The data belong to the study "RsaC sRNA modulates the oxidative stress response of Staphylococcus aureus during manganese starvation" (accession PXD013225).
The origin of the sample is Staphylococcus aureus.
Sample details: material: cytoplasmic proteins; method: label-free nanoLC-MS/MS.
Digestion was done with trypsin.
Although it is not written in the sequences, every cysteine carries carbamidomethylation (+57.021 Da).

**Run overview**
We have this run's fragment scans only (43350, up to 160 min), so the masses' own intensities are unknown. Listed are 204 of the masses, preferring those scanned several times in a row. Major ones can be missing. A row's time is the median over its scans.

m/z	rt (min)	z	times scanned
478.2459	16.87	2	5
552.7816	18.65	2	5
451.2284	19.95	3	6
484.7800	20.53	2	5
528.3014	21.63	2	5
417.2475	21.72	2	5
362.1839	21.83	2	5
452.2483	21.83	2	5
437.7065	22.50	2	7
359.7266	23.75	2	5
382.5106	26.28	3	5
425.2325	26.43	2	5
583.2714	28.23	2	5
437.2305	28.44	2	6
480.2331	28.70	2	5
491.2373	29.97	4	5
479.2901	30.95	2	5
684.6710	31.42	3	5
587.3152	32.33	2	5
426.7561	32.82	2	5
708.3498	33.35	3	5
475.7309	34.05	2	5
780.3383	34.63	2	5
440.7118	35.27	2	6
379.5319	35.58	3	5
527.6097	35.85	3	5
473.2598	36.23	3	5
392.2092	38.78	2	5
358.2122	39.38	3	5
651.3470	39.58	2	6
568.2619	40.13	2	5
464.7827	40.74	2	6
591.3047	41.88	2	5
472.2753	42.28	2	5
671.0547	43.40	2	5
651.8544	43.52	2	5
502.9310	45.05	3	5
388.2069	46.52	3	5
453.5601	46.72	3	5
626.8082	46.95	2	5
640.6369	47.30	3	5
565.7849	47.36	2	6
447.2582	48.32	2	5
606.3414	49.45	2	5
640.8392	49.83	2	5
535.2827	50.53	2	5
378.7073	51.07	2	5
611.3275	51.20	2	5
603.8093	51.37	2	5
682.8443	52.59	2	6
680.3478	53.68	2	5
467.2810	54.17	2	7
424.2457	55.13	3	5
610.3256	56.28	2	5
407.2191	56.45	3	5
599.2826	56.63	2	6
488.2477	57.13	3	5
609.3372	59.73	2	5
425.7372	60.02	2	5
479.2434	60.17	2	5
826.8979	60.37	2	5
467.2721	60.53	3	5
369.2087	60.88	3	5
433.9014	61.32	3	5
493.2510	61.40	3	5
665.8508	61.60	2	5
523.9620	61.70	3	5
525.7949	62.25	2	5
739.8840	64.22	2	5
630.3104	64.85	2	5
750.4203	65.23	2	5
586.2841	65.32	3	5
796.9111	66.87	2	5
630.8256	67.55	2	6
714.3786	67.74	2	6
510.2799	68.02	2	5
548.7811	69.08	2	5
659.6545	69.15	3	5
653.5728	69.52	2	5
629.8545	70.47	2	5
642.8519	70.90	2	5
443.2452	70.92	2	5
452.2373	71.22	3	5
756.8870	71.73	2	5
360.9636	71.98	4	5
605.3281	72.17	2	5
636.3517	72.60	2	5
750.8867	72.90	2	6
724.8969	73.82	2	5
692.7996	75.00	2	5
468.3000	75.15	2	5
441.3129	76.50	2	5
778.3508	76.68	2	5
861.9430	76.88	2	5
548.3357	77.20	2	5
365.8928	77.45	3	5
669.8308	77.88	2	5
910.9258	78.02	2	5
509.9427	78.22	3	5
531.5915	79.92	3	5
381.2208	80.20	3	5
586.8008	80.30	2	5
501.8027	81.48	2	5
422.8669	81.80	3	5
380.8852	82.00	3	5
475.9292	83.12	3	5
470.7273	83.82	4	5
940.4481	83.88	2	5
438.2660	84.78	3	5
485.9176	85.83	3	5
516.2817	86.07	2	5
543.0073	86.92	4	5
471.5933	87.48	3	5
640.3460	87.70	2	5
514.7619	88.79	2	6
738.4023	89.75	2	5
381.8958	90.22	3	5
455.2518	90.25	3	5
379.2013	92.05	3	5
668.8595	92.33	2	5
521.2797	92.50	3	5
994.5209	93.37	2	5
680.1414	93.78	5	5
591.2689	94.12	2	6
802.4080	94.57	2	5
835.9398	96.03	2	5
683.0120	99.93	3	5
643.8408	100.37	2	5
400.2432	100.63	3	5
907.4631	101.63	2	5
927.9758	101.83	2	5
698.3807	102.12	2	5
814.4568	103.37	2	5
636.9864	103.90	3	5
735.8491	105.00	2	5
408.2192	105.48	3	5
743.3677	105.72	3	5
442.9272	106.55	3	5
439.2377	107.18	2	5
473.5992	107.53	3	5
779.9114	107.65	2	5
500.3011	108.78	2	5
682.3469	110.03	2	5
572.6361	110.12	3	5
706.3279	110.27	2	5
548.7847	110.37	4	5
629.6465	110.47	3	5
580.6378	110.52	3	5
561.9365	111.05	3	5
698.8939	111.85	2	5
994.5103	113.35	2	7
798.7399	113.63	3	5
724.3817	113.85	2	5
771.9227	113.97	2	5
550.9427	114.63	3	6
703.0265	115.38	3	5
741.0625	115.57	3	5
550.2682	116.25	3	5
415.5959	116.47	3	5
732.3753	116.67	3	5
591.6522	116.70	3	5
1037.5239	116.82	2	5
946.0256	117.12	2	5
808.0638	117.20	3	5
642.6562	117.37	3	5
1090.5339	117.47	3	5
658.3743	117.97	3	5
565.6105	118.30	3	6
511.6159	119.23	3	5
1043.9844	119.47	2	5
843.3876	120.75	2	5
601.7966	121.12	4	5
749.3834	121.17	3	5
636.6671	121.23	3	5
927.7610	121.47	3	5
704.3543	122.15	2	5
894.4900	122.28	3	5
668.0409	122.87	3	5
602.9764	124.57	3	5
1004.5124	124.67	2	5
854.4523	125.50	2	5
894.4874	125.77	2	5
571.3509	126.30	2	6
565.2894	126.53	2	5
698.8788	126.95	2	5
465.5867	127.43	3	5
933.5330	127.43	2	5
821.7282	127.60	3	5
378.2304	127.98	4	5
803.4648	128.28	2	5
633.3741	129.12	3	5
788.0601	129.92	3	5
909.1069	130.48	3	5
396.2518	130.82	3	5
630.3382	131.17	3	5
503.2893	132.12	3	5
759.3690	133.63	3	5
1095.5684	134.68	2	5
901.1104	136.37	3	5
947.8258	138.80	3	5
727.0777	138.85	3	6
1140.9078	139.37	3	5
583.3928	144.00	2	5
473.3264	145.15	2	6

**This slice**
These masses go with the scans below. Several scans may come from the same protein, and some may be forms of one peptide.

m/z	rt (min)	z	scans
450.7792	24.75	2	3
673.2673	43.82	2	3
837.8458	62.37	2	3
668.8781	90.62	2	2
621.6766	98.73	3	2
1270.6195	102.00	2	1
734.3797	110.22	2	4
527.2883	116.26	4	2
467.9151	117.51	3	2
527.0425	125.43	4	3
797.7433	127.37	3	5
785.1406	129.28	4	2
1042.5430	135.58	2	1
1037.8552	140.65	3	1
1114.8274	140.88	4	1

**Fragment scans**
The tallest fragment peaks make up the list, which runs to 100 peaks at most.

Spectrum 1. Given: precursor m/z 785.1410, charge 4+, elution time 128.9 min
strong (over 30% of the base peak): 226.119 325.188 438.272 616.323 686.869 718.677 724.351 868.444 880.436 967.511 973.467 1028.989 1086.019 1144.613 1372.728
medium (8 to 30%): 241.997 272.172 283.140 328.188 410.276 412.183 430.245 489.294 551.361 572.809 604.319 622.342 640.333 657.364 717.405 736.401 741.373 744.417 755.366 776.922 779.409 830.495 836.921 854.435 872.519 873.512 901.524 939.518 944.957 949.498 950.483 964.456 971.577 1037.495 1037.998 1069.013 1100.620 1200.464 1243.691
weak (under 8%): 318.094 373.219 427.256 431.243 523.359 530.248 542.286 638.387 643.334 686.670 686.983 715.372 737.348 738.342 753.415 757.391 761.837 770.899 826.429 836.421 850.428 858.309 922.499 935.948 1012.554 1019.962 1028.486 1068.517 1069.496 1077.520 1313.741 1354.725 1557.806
Peak identities: y2 at 272.17 | y3 at 373.22 | y4 at 430.25 | y5 at 616.32 | y6 at 744.42 | y7 at 872.52 | y8 at 971.58 | y9 at 1100.62 | y11 at 1313.74 | y11^2 at 657.36 | y13 at 1557.81 | y13^2 at 779.41 | y14^2 at 836.92 | y15^2 at 880.44 | y16^2 at 944.96 | y17^2 at 973.47 | y18^2 at 1037.50 | y19^2 at 1086.02 | y19^3 at 724.35 | b3 at 325.19 | b4 at 438.27 | b5 at 551.36 | b6 at 638.39 | b7 at 753.42 | b8 at 868.44 | b9 at 967.51 | y13-17^2 at 770.90 | y16-18^2 at 935.95 | y17-18^2 at 964.46 | y18-18^2 at 1028.49 | y18-17^2 at 1028.99 | y19-17^2 at 1077.52 | b8-18 at 850.43 | b9-18 at 949.50 | b9-17 at 950.48 | a4 at 410.28 | a5 at 523.36 | a9 at 939.52 | internal-PQ at 226.12 | internal-PQG at 283.14 | internal-SDD at 318.09 | internal-VEV at 328.19 | internal-PQGE at 412.18 | internal-PNLISD at 640.33 | y18^2 M+1 at 1038.00
Peptide matches:
- IPNLISDDVPQGESDEDNVEVKKWGTPR: very high
Protein: Serine--tRNA ligase (serS, P61083)

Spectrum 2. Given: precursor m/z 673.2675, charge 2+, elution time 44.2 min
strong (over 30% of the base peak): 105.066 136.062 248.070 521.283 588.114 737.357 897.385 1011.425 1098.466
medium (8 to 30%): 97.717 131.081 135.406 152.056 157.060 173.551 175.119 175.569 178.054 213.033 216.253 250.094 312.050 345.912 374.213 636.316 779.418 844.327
Peak identities: y1 at 175.12 | y3 at 374.21 | y4 at 521.28 | y5 at 636.32 | y6 at 737.36 | y7 at 897.39 | y8 at 1011.43 | y9 at 1098.47 | b2 at 248.07
Peptide matches:
- SCSNCTDFQAR: very high
Protein: Serine--tRNA ligase (serS, P61083)

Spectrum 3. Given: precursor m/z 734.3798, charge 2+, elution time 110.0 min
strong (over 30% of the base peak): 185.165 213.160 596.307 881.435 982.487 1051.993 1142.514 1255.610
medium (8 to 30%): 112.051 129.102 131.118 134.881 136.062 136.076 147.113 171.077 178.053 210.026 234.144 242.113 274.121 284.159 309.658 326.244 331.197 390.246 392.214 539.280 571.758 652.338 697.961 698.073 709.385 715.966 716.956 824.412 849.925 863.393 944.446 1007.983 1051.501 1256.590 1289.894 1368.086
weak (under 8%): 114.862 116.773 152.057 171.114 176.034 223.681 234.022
Peak identities: y1 at 147.11 | y2 at 234.14 | y4 at 392.21 | y5 at 539.28 | y6 at 596.31 | y7 at 709.39 | y8 at 824.41 | y9 at 881.44 | y10 at 982.49 | y11 at 1142.51 | y11^2 at 571.76 | y12 at 1255.61 | b2 at 213.16 | b3 at 326.24 | y1-18 at 129.10 | a2 at 185.17 | internal-IG at 171.11 | internal-LC at 274.12
Peptide matches:
- VILCTGDIGFSASK: very high
Protein: Serine--tRNA ligase (serS, P61083)

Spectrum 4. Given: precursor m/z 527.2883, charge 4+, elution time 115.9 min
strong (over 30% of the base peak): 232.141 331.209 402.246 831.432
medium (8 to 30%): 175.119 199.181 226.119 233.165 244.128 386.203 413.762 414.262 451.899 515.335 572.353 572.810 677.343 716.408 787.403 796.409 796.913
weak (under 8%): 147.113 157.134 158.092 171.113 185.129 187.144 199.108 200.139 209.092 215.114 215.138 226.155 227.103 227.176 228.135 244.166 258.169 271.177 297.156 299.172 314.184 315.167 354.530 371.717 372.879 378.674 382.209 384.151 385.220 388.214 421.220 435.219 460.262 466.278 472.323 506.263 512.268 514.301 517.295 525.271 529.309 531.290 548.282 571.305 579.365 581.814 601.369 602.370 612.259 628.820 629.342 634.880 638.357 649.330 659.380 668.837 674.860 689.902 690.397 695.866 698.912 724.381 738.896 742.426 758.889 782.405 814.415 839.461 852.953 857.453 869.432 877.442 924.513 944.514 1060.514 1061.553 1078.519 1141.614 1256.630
Peak identities: y1 at 175.12 | y2 at 232.14 | y3 at 331.21 | y4 at 402.25 | y5 at 515.34 | y5^2 at 258.17 | y6 at 572.35 | y7 at 659.38 | y8 at 716.41 | y9 at 831.43 | y10 at 944.51 | y16^2 at 796.91 | b2 at 244.13 | b3 at 315.17 | b4 at 386.20 | b5 at 514.30 | b9 at 924.51 | b10^2 at 531.29 | b10^3 at 354.53 | b11^2 at 581.81 | b11^3 at 388.21 | b12^2 at 638.36 | b13^2 at 695.87 | b14^2 at 724.38 | b15^3 at 512.27 | b16^2 at 796.41 | b17^2 at 852.95 | y1-17 at 158.09 | y2-17 at 215.11 | y3-17 at 314.18 | y4-17 at 385.22 | y9-17 at 814.42 | b2-18 at 226.12 | b2-17 at 227.10 | b3-18 at 297.16 | b11-18^2 at 572.81 | b15-18^2 at 758.89 | b16-18^2 at 787.40 | internal-LA-28 at 157.13 | internal-GL at 171.11 | internal-LA at 185.13 | internal-TL-28 at 187.14 | internal-KA at 200.14 | internal-TL at 215.14 | internal-KP at 226.16 | internal-AVG at 228.14 | internal-KAA at 271.18 | internal-PELAH at 548.28 | internal-PELAHT at 649.33
Peptide matches:
- DKAAKPELAHTLN(+0.98)GSGLAVGR: very high
Protein: Serine--tRNA ligase (serS, P61083)

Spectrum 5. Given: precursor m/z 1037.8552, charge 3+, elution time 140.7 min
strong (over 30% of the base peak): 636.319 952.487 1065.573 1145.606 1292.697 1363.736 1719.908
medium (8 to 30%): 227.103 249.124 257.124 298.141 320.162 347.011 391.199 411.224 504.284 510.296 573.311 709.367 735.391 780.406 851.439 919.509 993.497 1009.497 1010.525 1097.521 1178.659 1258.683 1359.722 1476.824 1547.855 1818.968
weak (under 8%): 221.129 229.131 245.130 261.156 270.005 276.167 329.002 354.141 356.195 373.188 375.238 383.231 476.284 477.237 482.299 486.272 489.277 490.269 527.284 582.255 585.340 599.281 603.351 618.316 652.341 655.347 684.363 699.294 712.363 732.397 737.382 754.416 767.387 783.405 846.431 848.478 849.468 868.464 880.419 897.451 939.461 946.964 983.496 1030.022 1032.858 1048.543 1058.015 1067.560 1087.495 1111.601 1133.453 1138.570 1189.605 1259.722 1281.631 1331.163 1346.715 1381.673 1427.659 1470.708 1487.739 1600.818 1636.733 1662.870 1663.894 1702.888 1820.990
Peak identities: y3 at 261.16 | y6 at 636.32 | y7 at 735.39 | y8 at 848.48 | y9 at 919.51 | y10 at 1048.54 | y11 at 1145.61 | y11^2 at 573.31 | y12 at 1258.68 | y13 at 1359.72 | b2 at 249.12 | b3 at 320.16 | b4 at 391.20 | b5 at 504.28 | b6 at 603.35 | b7 at 732.40 | b8 at 846.43 | b9 at 1009.50 | b4-18 at 373.19 | b5-18 at 486.27 | b6-18 at 585.34 | b15-17 at 1636.73 | a2 at 221.13 | a5 at 476.28 | internal-PEA at 298.14 | internal-IPEA at 411.22 | internal-PEALV at 510.30
Peptide matches:
- TFAAIVENYQNEDGTVTIPEALVPFMGGK: very high
Protein: Serine--tRNA ligase (serS, P61083)
Apparently also in the isolation window: NAAVGDALANILTAAGYNVTR (2+, m/z 1038.05): b3 at 257.12 | y2 at 276.17 | b4 at 356.20 | y3 at 375.24 | y4 at 489.28 | b7 at 599.28 | y5 at 652.34 | y6 at 709.37 | b8 at 712.36 | y7 at 780.41 | b9 at 783.41 | y8 at 851.44 | b10 at 897.45 | y9 at 952.49 | b11 at 1010.53 | y10 at 1065.57 | y11 at 1178.66 | y12 at 1292.70 | y13 at 1363.74 | y14 at 1476.82 | y15 at 1547.86 | y17 at 1719.91 | y18 at 1818.97

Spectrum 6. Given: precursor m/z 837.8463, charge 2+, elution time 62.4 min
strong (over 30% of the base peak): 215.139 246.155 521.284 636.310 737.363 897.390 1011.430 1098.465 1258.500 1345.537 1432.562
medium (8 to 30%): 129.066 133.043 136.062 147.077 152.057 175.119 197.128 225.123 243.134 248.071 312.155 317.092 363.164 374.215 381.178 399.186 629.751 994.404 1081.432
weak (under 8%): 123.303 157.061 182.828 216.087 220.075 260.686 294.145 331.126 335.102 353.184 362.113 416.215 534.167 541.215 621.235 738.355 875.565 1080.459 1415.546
Relative to scan 2, this peptide measures about 329.16 Da heavier. Shared peaks include scan 2's y1, y3, y4, y5, y6, y7, y8 and y9.
Peak identities: y1 at 175.12 | y2 at 246.16 | y3 at 374.22 | y4 at 521.28 | y5 at 636.31 | y6 at 737.36 | y7 at 897.39 | y8 at 1011.43 | y9 at 1098.47 | y10 at 1258.50 | y10^2 at 629.75 | y11 at 1345.54 | y12 at 1432.56 | b2 at 243.13 | y8-17 at 994.40 | y9-18 at 1080.46 | y9-17 at 1081.43 | y10-17^2 at 621.24 | b2-18 at 225.12 | b3-18 at 312.16 | b4-18 at 399.19 | a2 at 215.14 | internal-SC-28 at 220.08 | internal-SC at 248.07 | internal-SSC-18 at 317.09 | internal-SSC at 335.10 | internal-CSN at 362.11 | imm(C(cam)) at 133.04
Peptide matches:
- EISSCSNCTDFQAR: very high
Protein: Serine--tRNA ligase (serS, P61083)

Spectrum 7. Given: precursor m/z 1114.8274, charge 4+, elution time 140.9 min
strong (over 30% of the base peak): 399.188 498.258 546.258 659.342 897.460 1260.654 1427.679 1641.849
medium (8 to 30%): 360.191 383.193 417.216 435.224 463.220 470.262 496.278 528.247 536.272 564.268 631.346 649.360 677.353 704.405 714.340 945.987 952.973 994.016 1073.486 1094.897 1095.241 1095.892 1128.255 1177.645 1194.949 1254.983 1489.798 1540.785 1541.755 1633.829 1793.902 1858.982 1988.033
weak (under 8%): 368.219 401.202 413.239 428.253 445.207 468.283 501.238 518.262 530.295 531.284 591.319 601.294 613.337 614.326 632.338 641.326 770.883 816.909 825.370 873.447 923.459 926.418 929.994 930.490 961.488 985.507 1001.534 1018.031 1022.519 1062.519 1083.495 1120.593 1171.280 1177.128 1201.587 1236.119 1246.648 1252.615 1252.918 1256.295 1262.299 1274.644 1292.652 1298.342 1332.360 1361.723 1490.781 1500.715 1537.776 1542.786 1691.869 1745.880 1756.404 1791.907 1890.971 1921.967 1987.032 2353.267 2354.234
Peak identities: y7 at 825.37 | y8 at 926.42 | y9 at 1073.49 | y10 at 1201.59 | y10^2 at 601.29 | y10^3 at 401.20 | y12 at 1427.68 | y12^2 at 714.34 | y13^2 at 770.88 | y16 at 1793.90 | y16^2 at 897.46 | y17 at 1921.97 | y17^2 at 961.49 | y17^3 at 641.33 | y18^2 at 1018.03 | y28^2 at 1641.85 | y28^3 at 1094.90 | y33^3 at 1260.65 | y34^3 at 1298.34 | b4 at 463.22 | b5 at 564.27 | b6 at 677.35 | b36^2 at 1988.03 | y9-18^2 at 528.25 | y17-17^2 at 952.97 | b4-18 at 445.21 | b5-18 at 546.26 | b6-18 at 659.34 | a4 at 435.22 | a5 at 536.27 | a6 at 649.36 | internal-PTAE at 399.19 | internal-TIPT at 413.24 | internal-LPEK at 468.28 | internal-NEII at 470.26 | internal-PTAEV at 498.26 | y28^3 M+1 at 1095.24
Peptide matches:
- EGLYTIPTAEVPLTNFYRNEIIQPGVLPEKFTGQSACFR: high
Protein: Serine--tRNA ligase (serS, P61083)

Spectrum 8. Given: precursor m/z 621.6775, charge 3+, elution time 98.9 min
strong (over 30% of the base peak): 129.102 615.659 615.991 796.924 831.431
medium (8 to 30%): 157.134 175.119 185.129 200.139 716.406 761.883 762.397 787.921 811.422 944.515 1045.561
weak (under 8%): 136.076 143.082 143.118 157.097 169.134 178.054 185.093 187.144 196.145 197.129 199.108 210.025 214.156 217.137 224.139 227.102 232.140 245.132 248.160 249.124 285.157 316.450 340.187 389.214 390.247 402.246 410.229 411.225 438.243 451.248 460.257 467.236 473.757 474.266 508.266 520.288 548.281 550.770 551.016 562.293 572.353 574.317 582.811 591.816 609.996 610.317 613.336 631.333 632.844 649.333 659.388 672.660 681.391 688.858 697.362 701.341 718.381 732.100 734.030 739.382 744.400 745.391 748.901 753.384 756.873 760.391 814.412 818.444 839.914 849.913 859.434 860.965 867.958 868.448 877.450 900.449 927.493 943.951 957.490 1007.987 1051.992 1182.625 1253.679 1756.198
Compared with scan 4, the neutral mass is about 243.11 Da lighter. Shared peaks include scan 4's y2, y4, y6, y7, y8, y9, y10 and y16^2. Moved by the same mass, divided by the ion's charge: that scan's b9 to 681.39 (b7 here), b11^2 to 460.26 (b9^2 here), b13^2 to 574.32 (b11^2 here).
Peak identities: y1 at 175.12 | y2 at 232.14 | y4 at 402.25 | y6 at 572.35 | y7 at 659.39 | y8 at 716.41 | y9 at 831.43 | y10 at 944.52 | y11 at 1045.56 | y12 at 1182.63 | y12^2 at 591.82 | y13 at 1253.68 | y16^2 at 796.92 | y17^2 at 860.97 | b2 at 143.08 | b7 at 681.39 | b8 at 818.44 | b9^2 at 460.26 | b11^2 at 574.32 | y9-17 at 814.41 | y10-17 at 927.49 | y12-18^2 at 582.81 | y15-18^2 at 739.38 | y16-18^2 at 787.92 | b9-18^2 at 451.25 | precursor-17^3 at 615.99 | internal-VG-28 at 129.10 | internal-VG at 157.10 | internal-LA-28 at 157.13 | internal-LA at 185.13 | internal-PE-28 at 199.11 | internal-AK at 200.14 | internal-PE at 227.10 | internal-PEL at 340.19 | internal-PELA at 411.23 | internal-PELAH at 548.28 | internal-PELAHT at 649.33
Peptide matches:
- AAKPELAHTLN(+0.98)GSGLAVGR: very high
Protein: Serine--tRNA ligase (serS, P61083)

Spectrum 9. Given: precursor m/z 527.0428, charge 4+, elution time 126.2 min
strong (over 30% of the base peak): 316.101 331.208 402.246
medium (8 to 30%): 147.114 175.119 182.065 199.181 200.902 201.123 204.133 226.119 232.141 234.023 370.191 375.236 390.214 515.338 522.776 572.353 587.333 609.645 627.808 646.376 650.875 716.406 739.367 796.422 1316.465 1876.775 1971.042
Against scan 4, this peptide measures about 0.98 Da lighter. Recurring here: scan 4's y1, y2, y3, y4, y5, y6 and y8. Moved by the same mass, divided by the ion's charge: scan 4's y16^2 to 796.42.
Peak identities: y1 at 175.12 | y2 at 232.14 | y3 at 331.21 | y4 at 402.25 | y5 at 515.34 | y6 at 572.35 | y8 at 716.41 | y16^2 at 796.42 | b2-18 at 226.12
Peptide matches:
- DKAAKPELAHTLNGSGLAVGR: high
Protein: Serine--tRNA ligase (serS, P61083)

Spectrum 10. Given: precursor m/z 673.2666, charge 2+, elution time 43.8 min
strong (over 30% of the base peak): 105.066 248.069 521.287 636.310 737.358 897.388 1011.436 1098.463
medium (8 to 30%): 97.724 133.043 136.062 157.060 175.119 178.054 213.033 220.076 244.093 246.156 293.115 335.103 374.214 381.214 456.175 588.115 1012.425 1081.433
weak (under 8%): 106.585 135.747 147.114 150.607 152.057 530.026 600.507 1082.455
Same precursor as scan 2 and at about the same time. The peaks in common include scan 2's y1, y3, y4, y5, y6, y7, y8 and y9.
Peak identities: y1 at 175.12 | y2 at 246.16 | y3 at 374.21 | y4 at 521.29 | y5 at 636.31 | y6 at 737.36 | y7 at 897.39 | y8 at 1011.44 | y9 at 1098.46 | b2 at 248.07 | b3 at 335.10 | y9-17 at 1081.43 | a2 at 220.08 | imm(C(cam)) at 133.04
Peptide matches:
- SCSNCTDFQAR: very high
Protein: Serine--tRNA ligase (serS, P61083)

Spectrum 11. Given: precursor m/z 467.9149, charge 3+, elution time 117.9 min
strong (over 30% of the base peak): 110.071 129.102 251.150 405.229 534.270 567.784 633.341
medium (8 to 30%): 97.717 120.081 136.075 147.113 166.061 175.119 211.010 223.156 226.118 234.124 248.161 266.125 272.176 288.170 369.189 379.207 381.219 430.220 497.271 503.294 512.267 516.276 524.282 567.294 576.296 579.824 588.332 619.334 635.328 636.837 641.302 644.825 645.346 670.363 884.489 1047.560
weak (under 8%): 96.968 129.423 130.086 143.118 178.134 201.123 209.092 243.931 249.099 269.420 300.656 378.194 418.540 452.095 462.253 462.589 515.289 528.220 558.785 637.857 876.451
Peak identities: y1 at 175.12 | y3 at 405.23 | y4 at 534.27 | y5 at 633.34 | y6^2 at 381.22 | y7 at 876.45 | y8^2 at 512.27 | y9^2 at 576.30 | y10^2 at 644.83 | b2 at 251.15 | b3 at 379.21 | b5 at 641.30 | y7-17^2 at 430.22 | y9-18^2 at 567.29 | y9-17^2 at 567.78 | a2 at 223.16 | internal-HQ at 266.13 | internal-HQFD at 528.22 | imm(H) at 110.07 | imm(F) at 120.08
Peptide matches:
- LHQFDKVEMVR: very high
Protein: Serine--tRNA ligase (serS, P61083)

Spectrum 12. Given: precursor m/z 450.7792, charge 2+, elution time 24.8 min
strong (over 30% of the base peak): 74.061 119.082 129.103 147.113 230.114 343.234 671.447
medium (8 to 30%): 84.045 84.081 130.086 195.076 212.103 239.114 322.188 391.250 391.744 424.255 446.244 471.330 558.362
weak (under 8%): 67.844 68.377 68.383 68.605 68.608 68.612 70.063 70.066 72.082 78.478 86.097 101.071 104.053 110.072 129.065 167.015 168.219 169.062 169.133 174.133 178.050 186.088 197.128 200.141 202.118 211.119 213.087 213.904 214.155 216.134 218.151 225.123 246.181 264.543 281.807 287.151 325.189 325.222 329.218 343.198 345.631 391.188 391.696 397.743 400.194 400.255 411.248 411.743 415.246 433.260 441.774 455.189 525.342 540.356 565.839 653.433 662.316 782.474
Peak identities: y1 at 147.11 | y2 at 246.18 | y3 at 343.23 | y4 at 471.33 | y5 at 558.36 | y6 at 671.45 | y7^2 at 400.26 | b2 at 230.11 | b3 at 343.20 | y1-18 at 129.10 | y1-17 at 130.09 | y3-18 at 325.22 | y5-18 at 540.36 | y6-18 at 653.43 | y7-17 at 782.47 | y7-18^2 at 391.25 | y7-17^2 at 391.74 | b2-18 at 212.10 | b2-17 at 213.09 | b3-18 at 325.19 | a1 at 74.06 | a2 at 202.12 | precursor-18^2 at 441.77 | internal-PV-28 at 169.13 | internal-PV at 197.13 | internal-SK at 216.13 | internal-ISK at 329.22 | imm(P) at 70.07 | imm(V) at 72.08 | imm(Q-17) at 84.05 | imm(K-17) at 84.08 | imm(L/I) at 86.10 | imm(Q) at 101.07
Peptide matches:
- TQISKPVK: very high
Protein: Serine--tRNA ligase (serS, P61083)

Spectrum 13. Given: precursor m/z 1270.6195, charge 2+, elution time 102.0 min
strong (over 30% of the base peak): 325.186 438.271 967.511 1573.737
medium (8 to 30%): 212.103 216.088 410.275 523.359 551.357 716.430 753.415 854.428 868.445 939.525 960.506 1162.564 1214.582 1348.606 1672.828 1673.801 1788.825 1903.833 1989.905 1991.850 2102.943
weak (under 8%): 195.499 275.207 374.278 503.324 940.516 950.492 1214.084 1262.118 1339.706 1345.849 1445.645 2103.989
Compared with scan 1, the neutral mass is about 597.31 Da lighter. Recurring here: that scan's b3, b4, b5, b7, b8 and b9. Shifted by that mass: that scan's y7 to 275.21 (y2 here), y11 to 716.43 (y6 here), y13 to 960.51 (y8 here).
Peak identities: y2 at 275.21 | y3 at 374.28 | y4 at 503.32 | y6 at 716.43 | y8 at 960.51 | y10 at 1162.56 | y12 at 1348.61 | y14 at 1573.74 | y15 at 1672.83 | y18 at 1989.91 | y19 at 2102.94 | y22^2 at 1214.08 | b3 at 325.19 | b4 at 438.27 | b5 at 551.36 | b7 at 753.42 | b8 at 868.45 | b9 at 967.51 | b9-17 at 950.49 | a4 at 410.28 | a5 at 523.36 | precursor-17^2 at 1262.12 | internal-PN at 212.10 | y22^2 M+1 at 1214.58
Peptide matches:
- IPNLISDDVPQGESDEDNVEVKK: very high
Protein: Serine--tRNA ligase (serS, P61083)

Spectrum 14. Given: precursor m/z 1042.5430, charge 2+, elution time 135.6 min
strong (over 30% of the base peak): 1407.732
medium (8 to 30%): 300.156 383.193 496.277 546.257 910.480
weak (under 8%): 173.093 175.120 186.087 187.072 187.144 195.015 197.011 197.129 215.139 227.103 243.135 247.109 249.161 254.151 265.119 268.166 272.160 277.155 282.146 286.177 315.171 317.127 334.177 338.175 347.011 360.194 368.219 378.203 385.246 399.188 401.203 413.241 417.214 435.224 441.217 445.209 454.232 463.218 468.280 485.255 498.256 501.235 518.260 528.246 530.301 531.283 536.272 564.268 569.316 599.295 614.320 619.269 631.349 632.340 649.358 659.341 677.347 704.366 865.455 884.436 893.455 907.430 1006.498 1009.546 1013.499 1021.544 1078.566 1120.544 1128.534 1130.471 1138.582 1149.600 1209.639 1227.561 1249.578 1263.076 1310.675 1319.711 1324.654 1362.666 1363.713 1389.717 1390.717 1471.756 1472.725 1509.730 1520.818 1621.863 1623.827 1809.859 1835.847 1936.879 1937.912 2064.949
Against scan 7, this peptide measures about 2372.21 Da lighter. The peaks in common include scan 7's b4, b5 and b6.
Peak identities: y1 at 175.12 | y3 at 485.26 | y4 at 599.30 | y7 at 910.48 | y8 at 1009.55 | y9 at 1138.58 | y10 at 1209.64 | y11 at 1310.68 | y12 at 1407.73 | y12^2 at 704.37 | y13 at 1520.82 | y14 at 1621.86 | b2 at 187.07 | b3 at 300.16 | b4 at 463.22 | b5 at 564.27 | b6 at 677.35 | y7-17 at 893.46 | y12-18 at 1389.72 | y12-17 at 1390.72 | b3-18 at 282.15 | b4-18 at 445.21 | b5-18 at 546.26 | b6-18 at 659.34 | a3 at 272.16 | a4 at 435.22 | a5 at 536.27 | a6 at 649.36 | internal-TI-28 at 187.14 | internal-VP at 197.13 | internal-TI at 215.14 | internal-YT-18 at 247.11 | internal-LY-28 at 249.16 | internal-YT at 265.12 | internal-LY at 277.16 | internal-GLY at 334.18 | internal-LYT-18 at 360.19 | internal-LYT at 378.20 | internal-PTAE at 399.19 | internal-TAEV at 401.20 | internal-TIPT at 413.24 | internal-PTAEV at 498.26
Peptide matches:
- EGLYTIPTAEVPLTNFYR: very high
Protein: Serine--tRNA ligase (serS, P61083)
Apparently also in the isolation window: ATIANMAPEYGATCGFFPVDDESLKYMK (3+, m/z 1042.81): b2 at 173.09 | b3 at 286.18 | y3 at 441.22 | y4 at 569.32 | y8 at 1013.50 | y9 at 1128.53 | y11 at 1324.65 | y15 at 1835.85 | y16 at 1936.88 | y18 at 2064.95

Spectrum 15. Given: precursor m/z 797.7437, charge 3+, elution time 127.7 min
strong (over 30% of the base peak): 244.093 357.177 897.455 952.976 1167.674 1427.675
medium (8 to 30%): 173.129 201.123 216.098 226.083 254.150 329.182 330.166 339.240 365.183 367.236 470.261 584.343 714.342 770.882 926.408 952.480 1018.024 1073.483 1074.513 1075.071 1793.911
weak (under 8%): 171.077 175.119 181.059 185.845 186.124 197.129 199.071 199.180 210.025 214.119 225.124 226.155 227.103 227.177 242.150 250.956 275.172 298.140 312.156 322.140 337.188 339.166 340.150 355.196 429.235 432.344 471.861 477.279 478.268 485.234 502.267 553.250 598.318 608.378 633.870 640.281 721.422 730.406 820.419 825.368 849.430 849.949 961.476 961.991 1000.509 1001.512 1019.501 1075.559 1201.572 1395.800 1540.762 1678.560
Against scan 7, the neutral mass is about 2065.07 Da lighter. Recurring here: scan 7's y10, y12, y12^2, y13^2, y16, y16^2, y17^2 and y18^2.
Peak identities: y1 at 175.12 | y4 at 553.25 | y5 at 640.28 | y7 at 825.37 | y8 at 926.41 | y9 at 1073.48 | y10 at 1201.57 | y12 at 1427.68 | y12^2 at 714.34 | y13 at 1540.76 | y13^2 at 770.88 | y14^2 at 820.42 | y16 at 1793.91 | y16^2 at 897.46 | y17^2 at 961.48 | y18^2 at 1018.02 | b2 at 244.09 | b3 at 357.18 | b4 at 470.26 | b5 at 598.32 | y17-18^2 at 952.48 | y17-17^2 at 952.98 | b2-18 at 226.08 | b3-18 at 339.17 | b3-17 at 340.15 | a2 at 216.10 | a3 at 329.18 | internal-II-28 at 199.18 | internal-PE at 227.10 | internal-II at 227.18 | internal-IQ at 242.15 | internal-PGV at 254.15 | internal-PEK-18 at 337.19 | internal-PEK at 355.20 | internal-PGVL at 367.24 | internal-PEKF at 502.27
Peptide matches:
- NEIIQPGVLPEKFTGQSACFR: very high
Protein: Serine--tRNA ligase (serS, P61083)

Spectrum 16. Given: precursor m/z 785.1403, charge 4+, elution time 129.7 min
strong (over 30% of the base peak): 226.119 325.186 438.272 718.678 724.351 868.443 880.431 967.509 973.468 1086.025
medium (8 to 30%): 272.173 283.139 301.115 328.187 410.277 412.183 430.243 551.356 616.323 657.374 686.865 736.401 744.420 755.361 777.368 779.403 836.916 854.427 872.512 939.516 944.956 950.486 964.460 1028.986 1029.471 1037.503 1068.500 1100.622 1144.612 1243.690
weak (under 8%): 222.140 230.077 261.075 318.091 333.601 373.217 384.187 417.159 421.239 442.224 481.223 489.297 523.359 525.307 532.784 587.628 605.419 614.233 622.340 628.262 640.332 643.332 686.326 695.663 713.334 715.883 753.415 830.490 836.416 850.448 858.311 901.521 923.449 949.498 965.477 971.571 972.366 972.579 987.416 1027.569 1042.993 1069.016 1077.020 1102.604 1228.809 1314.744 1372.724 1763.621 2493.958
The same precursor as scan 1. Shared peaks include scan 1's y13^2, y14^2, y15^2, y16^2, y17^2, y18^2, y19^2 and y19^3.
Peak identities: y2 at 272.17 | y3 at 373.22 | y4 at 430.24 | y5 at 616.32 | y6 at 744.42 | y7 at 872.51 | y8 at 971.57 | y9 at 1100.62 | y11^2 at 657.37 | y13^2 at 779.40 | y14^2 at 836.92 | y15^2 at 880.43 | y16^2 at 944.96 | y17^2 at 973.47 | y18^2 at 1037.50 | y19^2 at 1086.03 | y19^3 at 724.35 | b3 at 325.19 | b4 at 438.27 | b5 at 551.36 | b7 at 753.42 | b8 at 868.44 | b9 at 967.51 | y17-18^2 at 964.46 | y18-17^2 at 1028.99 | y19-18^2 at 1077.02 | b4-17 at 421.24 | b7-17 at 736.40 | b9-18 at 949.50 | b9-17 at 950.49 | a4 at 410.28 | a5 at 523.36 | a9 at 939.52 | internal-PQ at 226.12 | internal-DN at 230.08 | internal-PQG at 283.14 | internal-SDD at 318.09 | internal-VEV at 328.19 | internal-PQGE at 412.18 | internal-SDDV at 417.16 | internal-PNLIS at 525.31 | internal-PNLISD at 640.33 | y8 M+1 at 972.58
Peptide matches:
- IPNLISDDVPQGESDEDNVEVKKWGTPR: very high
Protein: Serine--tRNA ligase (serS, P61083)

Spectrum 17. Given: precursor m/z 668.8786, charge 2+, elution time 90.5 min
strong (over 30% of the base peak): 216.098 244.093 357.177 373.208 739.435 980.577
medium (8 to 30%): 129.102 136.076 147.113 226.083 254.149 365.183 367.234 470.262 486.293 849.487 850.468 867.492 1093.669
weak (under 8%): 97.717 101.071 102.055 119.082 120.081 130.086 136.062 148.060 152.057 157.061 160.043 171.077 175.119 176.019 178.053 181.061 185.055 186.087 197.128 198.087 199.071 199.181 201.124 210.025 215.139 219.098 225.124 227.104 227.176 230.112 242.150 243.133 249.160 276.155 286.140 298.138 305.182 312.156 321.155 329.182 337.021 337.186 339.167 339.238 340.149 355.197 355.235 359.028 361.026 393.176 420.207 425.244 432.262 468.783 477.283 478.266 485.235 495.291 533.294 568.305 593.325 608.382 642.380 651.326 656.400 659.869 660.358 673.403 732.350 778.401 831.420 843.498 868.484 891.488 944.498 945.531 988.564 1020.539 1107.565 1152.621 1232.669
Against scan 15, this peptide measures about 1054.47 Da lighter. Recurring here: scan 15's b2, b3 and b4. Shifted by that mass: scan 15's y12 to 373.21 (y3 here), y13 to 486.29 (y4 here), y16 to 739.44 (y7 here).
Peak identities: y1 at 147.11 | y2 at 276.16 | y3 at 373.21 | y4 at 486.29 | y6 at 642.38 | y7 at 739.44 | y8 at 867.49 | y9 at 980.58 | y10 at 1093.67 | b2 at 244.09 | b3 at 357.18 | b4 at 470.26 | y1-18 at 129.10 | y1-17 at 130.09 | y3-18 at 355.20 | y8-18 at 849.49 | y8-17 at 850.47 | y8-18^2 at 425.24 | b2-18 at 226.08 | b3-18 at 339.17 | b3-17 at 340.15 | a2 at 216.10 | a3 at 329.18 | precursor-18^2 at 659.87 | precursor-17^2 at 660.36 | internal-II-28 at 199.18 | internal-EI-28 at 215.14 | internal-EI-18 at 225.12 | internal-PE at 227.10 | internal-II at 227.18 | internal-IQ at 242.15 | internal-EI at 243.13 | internal-PGV at 254.15 | internal-IIQ at 355.24 | internal-PGVL at 367.23 | imm(Q) at 101.07 | imm(E) at 102.06
Peptide matches:
- NEIIQPGVLPEK: very high
Protein: Serine--tRNA ligase (serS, P61083)
Apparently also in the isolation window: ANYDVLKLDGTK (2+, m/z 668.86): b2 at 186.09 | y3 at 305.18 | y4 at 420.21 | y5 at 533.29 | y9 at 988.56

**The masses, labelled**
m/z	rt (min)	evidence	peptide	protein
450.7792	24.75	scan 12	TQISKPVK	serS
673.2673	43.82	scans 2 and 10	SCSNCTDFQAR	serS
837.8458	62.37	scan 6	EISSCSNCTDFQAR	serS
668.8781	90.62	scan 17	NEIIQPGVLPEK	serS
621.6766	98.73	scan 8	AAKPELAHTLN(+0.98)GSGLAVGR	serS
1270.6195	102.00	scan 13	IPNLISDDVPQGESDEDNVEVKK	serS
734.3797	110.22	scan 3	VILCTGDIGFSASK	serS
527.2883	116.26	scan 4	DKAAKPELAHTLN(+0.98)GSGLAVGR	serS
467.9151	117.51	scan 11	LHQFDKVEMVR	serS
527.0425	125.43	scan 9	DKAAKPELAHTLNGSGLAVGR	serS
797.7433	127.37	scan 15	NEIIQPGVLPEKFTGQSACFR	serS
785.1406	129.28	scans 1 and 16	IPNLISDDVPQGESDEDNVEVKKWGTPR	serS
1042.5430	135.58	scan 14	EGLYTIPTAEVPLTNFYR	serS
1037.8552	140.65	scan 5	TFAAIVENYQNEDGTVTIPEALVPFMGGK	serS
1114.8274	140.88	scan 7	EGLYTIPTAEVPLTNFYRNEIIQPGVLPEKFTGQSACFR	serS

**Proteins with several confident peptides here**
- Scans 1, 2, 3, 4, 5, 6, 7, 8, 9, 10, 11, 12, 13, 14, 15, 16 and 17: 14 peptides of Serine--tRNA ligase (serS, P61083). These scans cover residues 104-131, 224-262, 278-288, 320-333, 349-362 and 371-428 of its 428 residues.